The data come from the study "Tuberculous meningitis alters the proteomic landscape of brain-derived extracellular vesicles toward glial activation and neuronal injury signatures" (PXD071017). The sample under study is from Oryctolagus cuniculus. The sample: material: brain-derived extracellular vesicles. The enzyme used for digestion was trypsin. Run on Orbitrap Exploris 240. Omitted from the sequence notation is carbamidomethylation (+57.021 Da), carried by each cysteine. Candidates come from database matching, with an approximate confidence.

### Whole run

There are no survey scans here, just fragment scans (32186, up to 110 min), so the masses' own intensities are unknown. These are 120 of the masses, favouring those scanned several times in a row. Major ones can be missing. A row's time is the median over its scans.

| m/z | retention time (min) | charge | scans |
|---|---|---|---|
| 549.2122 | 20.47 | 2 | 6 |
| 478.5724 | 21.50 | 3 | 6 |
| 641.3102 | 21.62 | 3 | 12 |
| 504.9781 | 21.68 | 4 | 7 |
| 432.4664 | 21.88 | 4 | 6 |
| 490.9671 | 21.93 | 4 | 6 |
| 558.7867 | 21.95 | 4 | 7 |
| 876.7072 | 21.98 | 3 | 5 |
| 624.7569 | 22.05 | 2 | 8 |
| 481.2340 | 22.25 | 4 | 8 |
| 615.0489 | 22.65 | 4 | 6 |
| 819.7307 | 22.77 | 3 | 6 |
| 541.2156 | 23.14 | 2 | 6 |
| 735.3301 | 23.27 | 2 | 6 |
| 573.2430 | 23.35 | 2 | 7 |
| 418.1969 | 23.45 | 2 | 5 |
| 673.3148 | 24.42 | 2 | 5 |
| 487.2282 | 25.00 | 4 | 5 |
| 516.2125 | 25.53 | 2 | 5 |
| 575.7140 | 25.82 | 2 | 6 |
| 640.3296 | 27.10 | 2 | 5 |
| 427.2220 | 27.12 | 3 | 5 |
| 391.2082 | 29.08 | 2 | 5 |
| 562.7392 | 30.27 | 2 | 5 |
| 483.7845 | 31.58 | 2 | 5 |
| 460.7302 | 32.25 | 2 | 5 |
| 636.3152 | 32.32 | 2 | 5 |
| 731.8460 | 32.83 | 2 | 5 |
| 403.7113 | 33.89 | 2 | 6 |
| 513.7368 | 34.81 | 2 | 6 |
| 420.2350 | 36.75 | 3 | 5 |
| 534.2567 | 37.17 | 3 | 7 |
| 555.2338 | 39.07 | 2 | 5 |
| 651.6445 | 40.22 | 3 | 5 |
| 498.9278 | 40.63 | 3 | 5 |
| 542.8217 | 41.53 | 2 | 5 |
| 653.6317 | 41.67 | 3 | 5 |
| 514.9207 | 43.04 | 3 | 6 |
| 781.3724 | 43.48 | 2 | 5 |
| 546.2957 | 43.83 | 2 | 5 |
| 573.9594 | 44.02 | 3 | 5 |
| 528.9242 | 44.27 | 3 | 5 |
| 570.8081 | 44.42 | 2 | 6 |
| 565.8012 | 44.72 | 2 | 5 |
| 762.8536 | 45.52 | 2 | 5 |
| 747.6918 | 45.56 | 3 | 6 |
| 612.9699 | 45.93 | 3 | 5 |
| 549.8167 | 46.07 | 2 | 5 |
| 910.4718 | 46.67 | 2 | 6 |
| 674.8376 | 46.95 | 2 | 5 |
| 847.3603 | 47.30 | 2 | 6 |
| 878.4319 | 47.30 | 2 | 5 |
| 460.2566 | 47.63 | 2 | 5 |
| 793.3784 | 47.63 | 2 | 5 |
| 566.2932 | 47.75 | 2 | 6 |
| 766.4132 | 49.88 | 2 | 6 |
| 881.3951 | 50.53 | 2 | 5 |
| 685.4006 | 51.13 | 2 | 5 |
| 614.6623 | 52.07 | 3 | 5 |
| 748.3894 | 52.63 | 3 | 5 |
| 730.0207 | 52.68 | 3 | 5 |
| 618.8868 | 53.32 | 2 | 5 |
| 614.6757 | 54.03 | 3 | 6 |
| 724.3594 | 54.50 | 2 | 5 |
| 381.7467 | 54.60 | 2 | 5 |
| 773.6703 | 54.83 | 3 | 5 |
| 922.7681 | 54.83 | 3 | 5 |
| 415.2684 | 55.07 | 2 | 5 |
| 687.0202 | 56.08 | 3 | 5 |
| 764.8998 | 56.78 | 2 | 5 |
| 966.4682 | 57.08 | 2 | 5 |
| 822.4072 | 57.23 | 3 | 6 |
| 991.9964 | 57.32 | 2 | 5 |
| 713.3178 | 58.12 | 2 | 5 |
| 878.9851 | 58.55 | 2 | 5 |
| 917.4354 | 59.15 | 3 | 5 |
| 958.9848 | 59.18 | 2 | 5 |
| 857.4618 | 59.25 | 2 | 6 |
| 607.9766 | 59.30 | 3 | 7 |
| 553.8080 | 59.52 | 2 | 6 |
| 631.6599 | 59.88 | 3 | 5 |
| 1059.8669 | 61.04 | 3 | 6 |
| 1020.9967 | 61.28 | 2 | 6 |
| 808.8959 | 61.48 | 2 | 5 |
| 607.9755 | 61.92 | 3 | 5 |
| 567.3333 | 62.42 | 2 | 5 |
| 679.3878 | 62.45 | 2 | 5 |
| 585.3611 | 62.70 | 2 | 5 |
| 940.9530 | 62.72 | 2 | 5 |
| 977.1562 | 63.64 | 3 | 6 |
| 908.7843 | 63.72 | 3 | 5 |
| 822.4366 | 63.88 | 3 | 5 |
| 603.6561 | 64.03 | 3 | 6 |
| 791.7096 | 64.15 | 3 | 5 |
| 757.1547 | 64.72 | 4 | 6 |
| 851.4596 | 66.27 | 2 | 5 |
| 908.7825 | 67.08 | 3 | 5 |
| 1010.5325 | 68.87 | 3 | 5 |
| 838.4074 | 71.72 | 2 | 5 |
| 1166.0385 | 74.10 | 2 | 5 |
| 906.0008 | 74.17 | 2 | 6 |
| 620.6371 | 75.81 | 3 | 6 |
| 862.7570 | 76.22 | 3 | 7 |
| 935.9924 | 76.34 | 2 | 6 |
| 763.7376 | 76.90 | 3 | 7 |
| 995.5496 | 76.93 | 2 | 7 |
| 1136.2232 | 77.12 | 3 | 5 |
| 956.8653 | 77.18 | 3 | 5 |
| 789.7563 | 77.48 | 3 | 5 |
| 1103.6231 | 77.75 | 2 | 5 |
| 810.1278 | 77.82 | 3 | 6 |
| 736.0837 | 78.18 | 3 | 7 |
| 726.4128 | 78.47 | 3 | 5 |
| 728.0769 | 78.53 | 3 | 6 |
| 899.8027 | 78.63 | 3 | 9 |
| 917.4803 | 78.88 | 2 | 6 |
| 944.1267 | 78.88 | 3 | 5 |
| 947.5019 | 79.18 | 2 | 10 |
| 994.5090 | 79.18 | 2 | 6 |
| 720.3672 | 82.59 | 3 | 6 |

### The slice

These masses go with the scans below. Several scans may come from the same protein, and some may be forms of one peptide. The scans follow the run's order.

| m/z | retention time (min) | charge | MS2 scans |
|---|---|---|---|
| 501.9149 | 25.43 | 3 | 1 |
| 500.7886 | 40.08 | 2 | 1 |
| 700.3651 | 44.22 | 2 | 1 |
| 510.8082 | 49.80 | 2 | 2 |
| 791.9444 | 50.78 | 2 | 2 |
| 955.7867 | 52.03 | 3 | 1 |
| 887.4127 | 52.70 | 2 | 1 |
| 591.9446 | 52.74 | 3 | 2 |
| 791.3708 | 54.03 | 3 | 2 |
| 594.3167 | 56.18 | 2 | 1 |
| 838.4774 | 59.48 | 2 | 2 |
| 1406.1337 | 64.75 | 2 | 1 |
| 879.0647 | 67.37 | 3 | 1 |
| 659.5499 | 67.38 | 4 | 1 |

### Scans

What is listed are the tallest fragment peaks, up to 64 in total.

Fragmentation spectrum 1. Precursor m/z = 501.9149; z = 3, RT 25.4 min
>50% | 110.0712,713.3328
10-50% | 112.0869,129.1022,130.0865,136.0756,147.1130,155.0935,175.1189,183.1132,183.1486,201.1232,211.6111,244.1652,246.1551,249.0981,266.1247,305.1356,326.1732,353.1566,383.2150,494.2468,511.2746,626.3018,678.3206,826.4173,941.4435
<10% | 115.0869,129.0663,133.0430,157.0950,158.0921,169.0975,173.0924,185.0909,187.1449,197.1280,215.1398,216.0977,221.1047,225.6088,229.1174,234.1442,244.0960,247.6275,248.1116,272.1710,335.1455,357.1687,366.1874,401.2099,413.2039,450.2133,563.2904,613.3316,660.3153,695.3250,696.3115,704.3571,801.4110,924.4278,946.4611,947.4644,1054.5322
Proposed sequence: HQSPIDISDQHAR (confident, 99%)
Protein: Receptor-type tyrosine-protein phosphatase gamma (PTPRG, A0A5F9CCZ8)
Matched peaks: 110.0712 = Imm-H | 713.3328 = y6 | 175.1189 = y1 | 353.1566 = b3 | 678.3206 = b6 | 266.1247 = b2 | 511.2746 = y4 | 941.4435 = y8 | 201.1232 = int. IS | 626.3018 = y5 | 249.0981 = b2-NH3 | 183.1132 = int. IS-H2O | 826.4173 = y7 | 383.2150 = y3 | 246.1551 = y2 | 326.1732 = int. PID | 494.2468 = y4-NH3 | 112.0869 = Imm-R-NH3 | 247.6275 = y4-NH3++ | 335.1455 = b3-H2O | 216.0977 = int. QS | 248.1116 = b2-H2O | 696.3115 = y6-NH3 | 225.6088 = b4++ | 413.2039 = int. SPID | 563.2904 = b5 | 158.0921 = y1-NH3 | 229.1174 = int. ID | 357.1687 = y6++ | 185.0909 = int. SP | 695.3250 = y6-H2O | 366.1874 = y3-NH3 | 450.2133 = b4 | 1054.5322 = y9 | 660.3153 = b6-H2O

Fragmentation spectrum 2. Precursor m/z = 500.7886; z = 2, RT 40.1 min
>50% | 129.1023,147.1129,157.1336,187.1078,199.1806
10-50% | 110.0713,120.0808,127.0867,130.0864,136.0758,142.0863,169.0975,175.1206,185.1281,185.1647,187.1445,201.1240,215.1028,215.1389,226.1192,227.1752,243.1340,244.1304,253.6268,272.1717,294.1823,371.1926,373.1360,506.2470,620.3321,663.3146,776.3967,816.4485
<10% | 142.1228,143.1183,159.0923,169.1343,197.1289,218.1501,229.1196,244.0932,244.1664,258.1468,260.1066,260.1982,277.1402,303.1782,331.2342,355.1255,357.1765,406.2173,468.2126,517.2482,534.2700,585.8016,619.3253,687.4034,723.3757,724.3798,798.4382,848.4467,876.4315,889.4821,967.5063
Proposed sequence: AIENELLAK (confident, 99%)
Protein: Glutathione synthetase (GSS, G1SH63)
Matched peaks: 129.1023 = y1-H2O | 157.1336 = a2 | 147.1129 = y1 | 130.0864 = y1-NH3 | 816.4485 = y7 | 185.1281 = b2 | 201.1240 = y2-NH3 | 373.1360 = int. ENE | 357.1765 = int. IEN | 331.2342 = y3 | 218.1501 = y2 | 687.4034 = y6 | 355.1255 = int. ENE-H2O | 798.4382 = y7-H2O
Probably mixed in: LILEQMQK (2+), giving 227.1752 = b2 | 534.2700 = y4 | 663.3146 = y5 | 776.3967 = y6 | 889.4821 = y7

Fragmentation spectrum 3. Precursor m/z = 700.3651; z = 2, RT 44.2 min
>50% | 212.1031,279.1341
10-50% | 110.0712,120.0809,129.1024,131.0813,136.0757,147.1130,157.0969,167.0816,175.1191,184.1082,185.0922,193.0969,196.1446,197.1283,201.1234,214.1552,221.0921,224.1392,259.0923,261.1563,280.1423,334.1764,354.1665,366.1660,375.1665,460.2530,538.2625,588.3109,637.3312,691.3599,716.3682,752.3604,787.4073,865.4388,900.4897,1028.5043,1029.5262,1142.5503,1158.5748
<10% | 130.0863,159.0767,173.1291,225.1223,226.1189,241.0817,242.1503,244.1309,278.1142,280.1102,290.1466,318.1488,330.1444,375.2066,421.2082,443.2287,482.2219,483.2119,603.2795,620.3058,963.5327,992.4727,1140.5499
Proposed sequence: QLEELAQQAVDR (confident, 99%)
Protein: Glutathione synthetase (GSS, G1SH63)
Matched peaks: 787.4073 = y7 | 175.1191 = y1 | 1158.5748 = y10 | 1029.5262 = y9 | 214.1552 = a2 | 900.4897 = y8 | 716.3682 = y6 | 354.1665 = b3-NH3 | 691.3599 = precursor-H2O++ | 588.3109 = y5 | 460.2530 = y4 | 224.1392 = b2-H2O | 483.2119 = b4-NH3 | 225.1223 = b2-NH3 | 443.2287 = y4-NH3 | 242.1503 = b2 | 482.2219 = b4-H2O | 290.1466 = y2

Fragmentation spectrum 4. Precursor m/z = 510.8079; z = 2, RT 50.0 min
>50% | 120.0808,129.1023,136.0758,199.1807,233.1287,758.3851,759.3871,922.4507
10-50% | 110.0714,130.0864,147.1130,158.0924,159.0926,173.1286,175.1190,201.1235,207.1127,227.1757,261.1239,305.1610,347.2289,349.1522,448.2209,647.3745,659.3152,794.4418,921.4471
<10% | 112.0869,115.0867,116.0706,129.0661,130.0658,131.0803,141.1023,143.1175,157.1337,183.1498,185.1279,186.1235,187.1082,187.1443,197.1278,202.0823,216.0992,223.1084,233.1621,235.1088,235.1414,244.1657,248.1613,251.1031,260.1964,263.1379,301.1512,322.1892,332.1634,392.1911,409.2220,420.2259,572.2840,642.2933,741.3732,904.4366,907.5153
Proposed sequence: LLFSNVVTK (confident, 99%)
Protein: Bifunctional purine biosynthesis protein ATIC (ATIC, U3KMZ3)
Matched peaks: 120.0808 = Imm-F | 199.1807 = a2 | 129.1023 = y1-H2O | 147.1130 = y1 | 130.0864 = y1-NH3 | 794.4418 = y7 | 647.3745 = y6 | 227.1757 = b2 | 448.2209 = int. FSNV | 349.1522 = int. FSN | 347.2289 = y3 | 248.1613 = y2 | 301.1512 = int. SNV

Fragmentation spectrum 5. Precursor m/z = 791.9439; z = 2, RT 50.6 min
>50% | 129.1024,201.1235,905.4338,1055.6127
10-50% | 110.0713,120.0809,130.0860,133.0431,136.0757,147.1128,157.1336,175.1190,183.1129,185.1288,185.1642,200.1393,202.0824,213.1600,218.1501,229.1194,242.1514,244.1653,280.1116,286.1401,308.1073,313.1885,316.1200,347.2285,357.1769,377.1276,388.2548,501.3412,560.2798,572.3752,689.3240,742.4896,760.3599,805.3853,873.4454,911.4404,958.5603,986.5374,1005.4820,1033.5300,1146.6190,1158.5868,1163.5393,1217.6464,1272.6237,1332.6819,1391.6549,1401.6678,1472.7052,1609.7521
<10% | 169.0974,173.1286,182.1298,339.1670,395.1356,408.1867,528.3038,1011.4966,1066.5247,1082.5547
Proposed sequence: VLSNNPSEGLALGIAK (confident, 99%)
Protein: Glutathione synthetase (GSS, G1SH63)
Matched peaks: 201.1235 = y2-NH3 | 1055.6127 = y11 | 129.1024 = y1-H2O | 147.1128 = y1 | 185.1642 = a2 | 200.1393 = y2-H2O | 213.1600 = b2 | 742.4896 = y8 | 218.1501 = y2 | 388.2548 = y4 | 130.0860 = y1-NH3 | 958.5603 = y10 | 572.3752 = y6 | 242.1514 = int. GLA | 501.3412 = y5 | 528.3038 = y11++ | 1011.4966 = b10 | 1082.5547 = b11

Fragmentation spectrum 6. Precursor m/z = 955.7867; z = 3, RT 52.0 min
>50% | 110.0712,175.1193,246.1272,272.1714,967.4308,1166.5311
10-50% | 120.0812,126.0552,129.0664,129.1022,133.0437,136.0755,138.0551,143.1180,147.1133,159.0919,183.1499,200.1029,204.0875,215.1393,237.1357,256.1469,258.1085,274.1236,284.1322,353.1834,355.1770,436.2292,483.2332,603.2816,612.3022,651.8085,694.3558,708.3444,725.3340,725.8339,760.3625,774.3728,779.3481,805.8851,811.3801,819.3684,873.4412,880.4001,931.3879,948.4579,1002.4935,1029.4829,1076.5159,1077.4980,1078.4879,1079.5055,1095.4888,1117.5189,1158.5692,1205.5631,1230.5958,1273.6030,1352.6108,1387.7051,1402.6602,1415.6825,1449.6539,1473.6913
Proposed sequence: unassigned

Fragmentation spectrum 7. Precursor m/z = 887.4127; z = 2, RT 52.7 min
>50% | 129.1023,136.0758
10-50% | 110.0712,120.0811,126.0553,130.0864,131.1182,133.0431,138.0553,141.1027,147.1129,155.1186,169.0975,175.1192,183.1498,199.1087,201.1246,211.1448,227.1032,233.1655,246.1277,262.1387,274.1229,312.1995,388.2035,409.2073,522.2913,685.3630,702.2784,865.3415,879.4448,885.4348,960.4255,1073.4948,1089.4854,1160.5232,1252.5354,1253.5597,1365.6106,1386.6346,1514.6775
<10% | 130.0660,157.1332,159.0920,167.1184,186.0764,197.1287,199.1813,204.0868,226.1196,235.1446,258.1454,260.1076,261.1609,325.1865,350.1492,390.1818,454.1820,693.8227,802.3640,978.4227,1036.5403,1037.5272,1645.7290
Proposed sequence: KMGAPESGMAEYLFDK (confident, 99%)
Protein: Ferritin heavy chain (FTH1, P25915)
Matched peaks: 129.1023 = y1-H2O | 136.0758 = Imm-Y | 120.0811 = Imm-F | 147.1129 = y1 | 1386.6346 = y12 | 130.0864 = y1-NH3 | 262.1387 = y2 | 409.2073 = y3 | 1252.5354 = b12 | 1089.4854 = b11 | 685.3630 = y5 | 388.2035 = b4 | 233.1655 = int. LF-CO | 1514.6775 = y14 | 169.0975 = int. AP | 227.1032 = int. PE | 1160.5232 = y10 | 199.1087 = int. PE-CO | 522.2913 = y4 | 1073.4948 = y9 | 141.1027 = int. AP-CO | 885.4348 = y7 | 960.4255 = b10 | 1365.6106 = b13 | 226.1196 = int. GAP | 261.1609 = int. LF | 260.1076 = int. MGA | 1645.7290 = y15 | 693.8227 = y12++

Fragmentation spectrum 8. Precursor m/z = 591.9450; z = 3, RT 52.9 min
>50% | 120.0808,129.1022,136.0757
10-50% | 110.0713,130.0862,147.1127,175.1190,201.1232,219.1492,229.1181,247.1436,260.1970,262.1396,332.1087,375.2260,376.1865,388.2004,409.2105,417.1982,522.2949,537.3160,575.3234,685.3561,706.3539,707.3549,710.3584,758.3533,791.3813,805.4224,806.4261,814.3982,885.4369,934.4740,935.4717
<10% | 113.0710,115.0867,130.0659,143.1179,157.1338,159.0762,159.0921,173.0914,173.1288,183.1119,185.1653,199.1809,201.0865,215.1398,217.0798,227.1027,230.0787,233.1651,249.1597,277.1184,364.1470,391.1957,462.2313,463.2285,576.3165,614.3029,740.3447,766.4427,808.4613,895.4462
Same neutral mass as scan 7, in a different charge state and at about the same time. Shared peaks include scan 7's b4, y1, y2, y3, y4, y5 and y7.
Proposed sequence: KMGAPESGMAEYLFDK (confident, 99%)
Protein: Ferritin heavy chain (FTH1, P25915)
Matched peaks: 120.0808 = Imm-F | 129.1022 = y1-H2O | 136.0757 = Imm-Y | 147.1127 = y1 | 758.3533 = b8 | 130.0862 = y1-NH3 | 409.2105 = y3 | 262.1396 = y2 | 885.4369 = y7 | 685.3561 = y5 | 522.2949 = y4 | 388.2004 = b4 | 814.3982 = y6 | 614.3029 = b6 | 391.1957 = y3-H2O | 740.3447 = b8-H2O
Probably mixed in: VFEVMLATDR (2+), giving 175.1190 = y1 | 247.1436 = b2 | 376.1865 = b3 | 462.2313 = y4 | 706.3539 = y6 | 805.4224 = y7 | 934.4740 = y8

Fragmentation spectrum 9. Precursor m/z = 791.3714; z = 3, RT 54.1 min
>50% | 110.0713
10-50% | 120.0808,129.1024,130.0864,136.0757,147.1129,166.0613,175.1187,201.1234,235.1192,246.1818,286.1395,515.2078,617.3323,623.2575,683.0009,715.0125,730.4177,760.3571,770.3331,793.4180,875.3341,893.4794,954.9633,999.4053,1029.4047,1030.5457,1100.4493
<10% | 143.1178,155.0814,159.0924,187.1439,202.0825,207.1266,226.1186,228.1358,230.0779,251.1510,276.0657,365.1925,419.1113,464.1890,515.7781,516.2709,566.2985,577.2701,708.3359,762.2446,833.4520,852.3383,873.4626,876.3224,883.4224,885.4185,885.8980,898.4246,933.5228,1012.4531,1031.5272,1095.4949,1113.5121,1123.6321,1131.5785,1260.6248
Proposed sequence: NDPHLCDFIETHYLNEQVK (confident, 99%)
Protein: Ferritin heavy chain (FTH1, P25915)
Matched peaks: 110.0713 = Imm-H | 235.1192 = int. PH | 147.1129 = y1 | 129.1024 = y1-H2O | 893.4794 = y7 | 130.0864 = y1-NH3 | 136.0757 = Imm-Y | 120.0808 = Imm-F | 730.4177 = y6 | 999.4053 = b8 | 770.3331 = int. PHLCDF | 1030.5457 = y8 | 246.1818 = y2 | 954.9633 = y15++ | 617.3323 = y5 | 464.1890 = b4 | 1260.6248 = y10 | 1113.5121 = b18++ | 515.7781 = y8++ | 1131.5785 = y9 | 207.1266 = int. PH-CO | 577.2701 = b5 | 251.1510 = int. HL | 852.3383 = b7 | 566.2985 = y9++ | 276.0657 = int. CD | 898.4246 = y14++ | 202.0825 = a2 | 228.1358 = int. LN | 230.0779 = b2

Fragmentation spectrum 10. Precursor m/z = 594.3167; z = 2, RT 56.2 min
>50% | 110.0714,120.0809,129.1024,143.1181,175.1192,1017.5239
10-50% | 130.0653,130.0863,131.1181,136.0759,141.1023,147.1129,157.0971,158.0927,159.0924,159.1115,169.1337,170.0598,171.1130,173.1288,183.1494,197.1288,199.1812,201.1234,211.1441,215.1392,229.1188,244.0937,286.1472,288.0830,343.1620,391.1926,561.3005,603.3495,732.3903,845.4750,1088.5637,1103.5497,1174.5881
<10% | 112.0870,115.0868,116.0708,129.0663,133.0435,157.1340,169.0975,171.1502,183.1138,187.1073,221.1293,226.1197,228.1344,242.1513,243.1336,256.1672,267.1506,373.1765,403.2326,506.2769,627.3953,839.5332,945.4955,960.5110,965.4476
Proposed sequence: VAGDIESLLDR (confident, 99%)
Protein: Uncharacterized protein (A0A5F9C928)
Matched peaks: 175.1192 = y1 | 1017.5239 = y9 | 143.1181 = a2 | 171.1130 = b2 | 732.3903 = y6 | 1088.5637 = y10 | 845.4750 = y7 | 603.3495 = y5 | 244.0937 = int. AGD | 343.1620 = b4 | 158.0927 = y1-NH3 | 960.5110 = y8 | 112.0870 = Imm-R-NH3 | 228.1344 = b3 | 403.2326 = y3

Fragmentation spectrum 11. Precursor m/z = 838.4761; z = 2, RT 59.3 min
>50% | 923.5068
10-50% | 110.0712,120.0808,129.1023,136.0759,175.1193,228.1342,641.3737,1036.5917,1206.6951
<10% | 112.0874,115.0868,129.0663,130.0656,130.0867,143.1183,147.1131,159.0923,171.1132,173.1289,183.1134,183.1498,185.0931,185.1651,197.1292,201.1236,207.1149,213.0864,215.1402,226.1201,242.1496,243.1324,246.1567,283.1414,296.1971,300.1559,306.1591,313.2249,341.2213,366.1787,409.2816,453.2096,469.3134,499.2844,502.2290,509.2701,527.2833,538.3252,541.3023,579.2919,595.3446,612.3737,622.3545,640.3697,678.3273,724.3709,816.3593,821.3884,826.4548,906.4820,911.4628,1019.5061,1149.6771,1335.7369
Proposed sequence: AGVLEGLLPGQPQAVAR (confident, 99%)
Protein: Glutathione synthetase (GSS, G1SH63)
Matched peaks: 923.5068 = y9 | 1036.5917 = y10 | 1206.6951 = y12 | 175.1193 = y1 | 641.3737 = y6 | 228.1342 = b3 | 1335.7369 = y13 | 300.1559 = int. LEG | 612.3737 = a7 | 640.3697 = b7 | 243.1324 = int. LE | 1149.6771 = y11 | 527.2833 = b6 | 341.2213 = b4 | 242.1496 = int. AVA | 215.1402 = int. LE-CO | 171.1132 = int. GL | 509.2701 = b6-H2O | 226.1201 = int. QP | 906.4820 = y9-NH3 | 595.3446 = y12-NH3++ | 826.4548 = y8 | 143.1183 = int. GL-CO | 313.2249 = a4 | 622.3545 = b7-H2O | 579.2919 = int. PGQPQA | 112.0874 = Imm-R-NH3 | 246.1567 = y2 | 283.1414 = int. PGQ | 129.0663 = b2

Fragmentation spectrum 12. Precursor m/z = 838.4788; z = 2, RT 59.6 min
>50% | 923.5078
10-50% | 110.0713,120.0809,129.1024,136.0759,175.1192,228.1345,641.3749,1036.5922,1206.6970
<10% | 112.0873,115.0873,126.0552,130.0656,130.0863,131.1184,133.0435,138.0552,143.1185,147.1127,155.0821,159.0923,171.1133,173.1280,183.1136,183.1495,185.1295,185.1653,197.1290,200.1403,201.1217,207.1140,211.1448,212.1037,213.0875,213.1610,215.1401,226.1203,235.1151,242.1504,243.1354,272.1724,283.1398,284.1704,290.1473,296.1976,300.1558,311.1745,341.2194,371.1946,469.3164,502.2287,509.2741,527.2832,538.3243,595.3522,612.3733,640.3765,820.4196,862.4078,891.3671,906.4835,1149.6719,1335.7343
Same precursor as scan 11 and at about the same time. The peaks in common include scan 11's b6, y1, y6, y9, y10, y11, y12 and y13.
Proposed sequence: AGVLEGLLPGQPQAVAR (confident, 99%)
Protein: Glutathione synthetase (GSS, G1SH63)
Matched peaks: 923.5078 = y9 | 175.1192 = y1 | 1036.5922 = y10 | 1206.6970 = y12 | 228.1345 = b3 | 641.3749 = y6 | 1335.7343 = y13 | 300.1558 = int. LEG | 242.1504 = int. AVA | 185.1653 = int. VL-CO | 243.1354 = int. LE | 215.1401 = int. LE-CO | 527.2832 = b6 | 171.1133 = int. GL | 143.1185 = int. GL-CO | 906.4835 = y9-NH3 | 155.0821 = int. PG | 183.1495 = int. LP-CO | 211.1448 = int. LP | 200.1403 = a3 | 341.2194 = b4 | 226.1203 = int. QP | 1149.6719 = y11 | 112.0873 = Imm-R-NH3 | 509.2741 = b6-H2O | 213.1610 = int. VL | 283.1398 = int. PGQ

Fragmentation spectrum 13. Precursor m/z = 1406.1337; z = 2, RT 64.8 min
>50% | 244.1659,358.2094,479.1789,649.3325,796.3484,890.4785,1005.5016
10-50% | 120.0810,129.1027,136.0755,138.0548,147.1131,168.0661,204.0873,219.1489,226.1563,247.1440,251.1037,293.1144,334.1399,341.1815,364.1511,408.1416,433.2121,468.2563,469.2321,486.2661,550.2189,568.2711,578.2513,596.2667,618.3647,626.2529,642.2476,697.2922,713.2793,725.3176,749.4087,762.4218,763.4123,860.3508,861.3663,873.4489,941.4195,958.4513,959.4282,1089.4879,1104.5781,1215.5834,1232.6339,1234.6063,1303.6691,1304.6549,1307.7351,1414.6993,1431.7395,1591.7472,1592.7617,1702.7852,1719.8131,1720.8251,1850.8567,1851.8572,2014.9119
Proposed sequence: unidentified

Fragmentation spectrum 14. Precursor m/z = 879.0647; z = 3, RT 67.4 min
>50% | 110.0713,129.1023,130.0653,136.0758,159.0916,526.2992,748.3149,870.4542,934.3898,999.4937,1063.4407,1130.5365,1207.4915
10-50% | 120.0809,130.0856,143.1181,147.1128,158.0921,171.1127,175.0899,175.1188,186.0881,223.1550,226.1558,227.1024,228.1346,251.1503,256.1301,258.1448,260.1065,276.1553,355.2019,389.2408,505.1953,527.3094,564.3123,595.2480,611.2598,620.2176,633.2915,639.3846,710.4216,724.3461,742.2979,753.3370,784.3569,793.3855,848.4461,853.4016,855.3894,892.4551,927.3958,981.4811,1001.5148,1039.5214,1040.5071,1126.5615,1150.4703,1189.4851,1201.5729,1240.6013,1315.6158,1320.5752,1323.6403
Proposed sequence: KPEYDDWESGLNAMECALHLEK (confident, 99%)
Protein: Ferritin heavy chain (FTH1, P25915)
Matched peaks: 1207.4915 = b10 | 999.4937 = y8 | 159.0916 = Imm-W | 526.2992 = y4 | 129.1023 = y1-H2O | 1130.5365 = y9 | 934.3898 = b7 | 110.0713 = Imm-H | 870.4542 = y7 | 748.3149 = b6 | 136.0758 = Imm-Y | 1063.4407 = b8 | 147.1128 = y1 | 1315.6158 = y11 | 1201.5729 = y10 | 251.1503 = int. LH | 1320.5752 = b11 | 258.1448 = y2-H2O | 143.1181 = int. GL-CO | 389.2408 = y3 | 710.4216 = y6 | 639.3846 = y5 | 753.3370 = b13++ | 1189.4851 = b10-H2O | 130.0856 = y1-NH3 | 226.1558 = b2 | 158.0921 = int. NA-CO | 228.1346 = int. LN | 981.4811 = y8-H2O | 227.1024 = int. PE | 276.1553 = y2 | 1150.4703 = b9 | 620.2176 = int. PEYDD | 633.2915 = b5 | 223.1550 = int. LH-CO | 595.2480 = b10-H2O++ | 505.1953 = int. PEYD | 171.1127 = int. GL | 355.2019 = b3 | 186.0881 = int. NA

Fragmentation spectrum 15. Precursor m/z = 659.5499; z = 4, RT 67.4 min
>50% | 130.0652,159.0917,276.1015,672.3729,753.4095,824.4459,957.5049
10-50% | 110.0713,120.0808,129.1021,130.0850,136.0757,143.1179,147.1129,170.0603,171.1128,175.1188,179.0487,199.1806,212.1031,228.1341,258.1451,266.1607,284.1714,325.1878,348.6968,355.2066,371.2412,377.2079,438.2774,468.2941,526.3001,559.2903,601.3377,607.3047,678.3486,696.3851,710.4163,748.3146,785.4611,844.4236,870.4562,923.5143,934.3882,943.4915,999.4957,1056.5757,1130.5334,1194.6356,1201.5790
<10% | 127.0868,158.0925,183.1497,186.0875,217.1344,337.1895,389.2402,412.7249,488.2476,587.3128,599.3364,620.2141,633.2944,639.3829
Same neutral mass as scan 14, in a different charge state and at about the same time. Recurring here: scan 14's y3, y4, y5, y6, y7, y8, y9 and y10.
Proposed sequence: KPEYDDWESGLNAMECALHLEK (confident, 99%)
Protein: Ferritin heavy chain (FTH1, P25915)
Matched peaks: 159.0917 = Imm-W | 748.3146 = b6 | 934.3882 = b7 | 136.0757 = Imm-Y | 110.0713 = Imm-H | 129.1021 = y1-H2O | 999.4957 = y8 | 147.1129 = y1 | 526.3001 = y4 | 1130.5334 = y9 | 870.4562 = y7 | 130.0850 = y1-NH3 | 1201.5790 = y10 | 258.1451 = y2-H2O | 710.4163 = y6 | 389.2402 = y3 | 633.2944 = b5 | 337.1895 = b3-H2O | 639.3829 = y5
Probably mixed in: IPNIYAIGDVVAGPMLAHK (3+), giving 284.1714 = y2 | 325.1878 = b3 | 355.2066 = y3 | 468.2941 = y4 | 599.3364 = y5 | 601.3377 = b5 | 672.3729 = b6 | 696.3851 = y6 | 753.4095 = y7 | 785.4611 = b7 | 824.4459 = y8 | 923.5143 = y9 | 957.5049 = b9 | 1056.5757 = b10 | 1194.6356 = y12

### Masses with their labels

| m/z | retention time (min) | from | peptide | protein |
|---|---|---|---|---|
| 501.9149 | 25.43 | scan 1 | HQSPIDISDQHAR | PTPRG |
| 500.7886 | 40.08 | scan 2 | AIENELLAK | GSS |
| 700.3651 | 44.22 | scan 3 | QLEELAQQAVDR | GSS |
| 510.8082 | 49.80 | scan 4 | LLFSNVVTK | ATIC |
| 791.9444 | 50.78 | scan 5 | VLSNNPSEGLALGIAK | GSS |
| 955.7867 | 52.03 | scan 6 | not assigned | - |
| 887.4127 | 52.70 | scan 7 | KMGAPESGMAEYLFDK | FTH1 |
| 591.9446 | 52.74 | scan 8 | KMGAPESGMAEYLFDK | FTH1 |
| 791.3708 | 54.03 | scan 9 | NDPHLCDFIETHYLNEQVK | FTH1 |
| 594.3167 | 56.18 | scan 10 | VAGDIESLLDR | Uncharacterized protein (A0A5F9C928) |
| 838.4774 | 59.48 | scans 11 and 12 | AGVLEGLLPGQPQAVAR | GSS |
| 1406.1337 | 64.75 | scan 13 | not assigned | - |
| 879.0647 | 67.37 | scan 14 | KPEYDDWESGLNAMECALHLEK | FTH1 |
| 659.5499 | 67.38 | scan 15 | KPEYDDWESGLNAMECALHLEK | FTH1 |

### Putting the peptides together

- Scans 2, 3, 5, 11 and 12: 4 peptides of Glutathione synthetase (GSS, G1SH63). These scans cover residues 14-25, 179-194, 222-230 and 314-330 of its 474 residues.
- Scans 7, 8, 9, 14 and 15: 3 peptides of Ferritin heavy chain (FTH1, P25915). These scans cover residues 69-90, 107-125 and 139-154 of its 164 residues.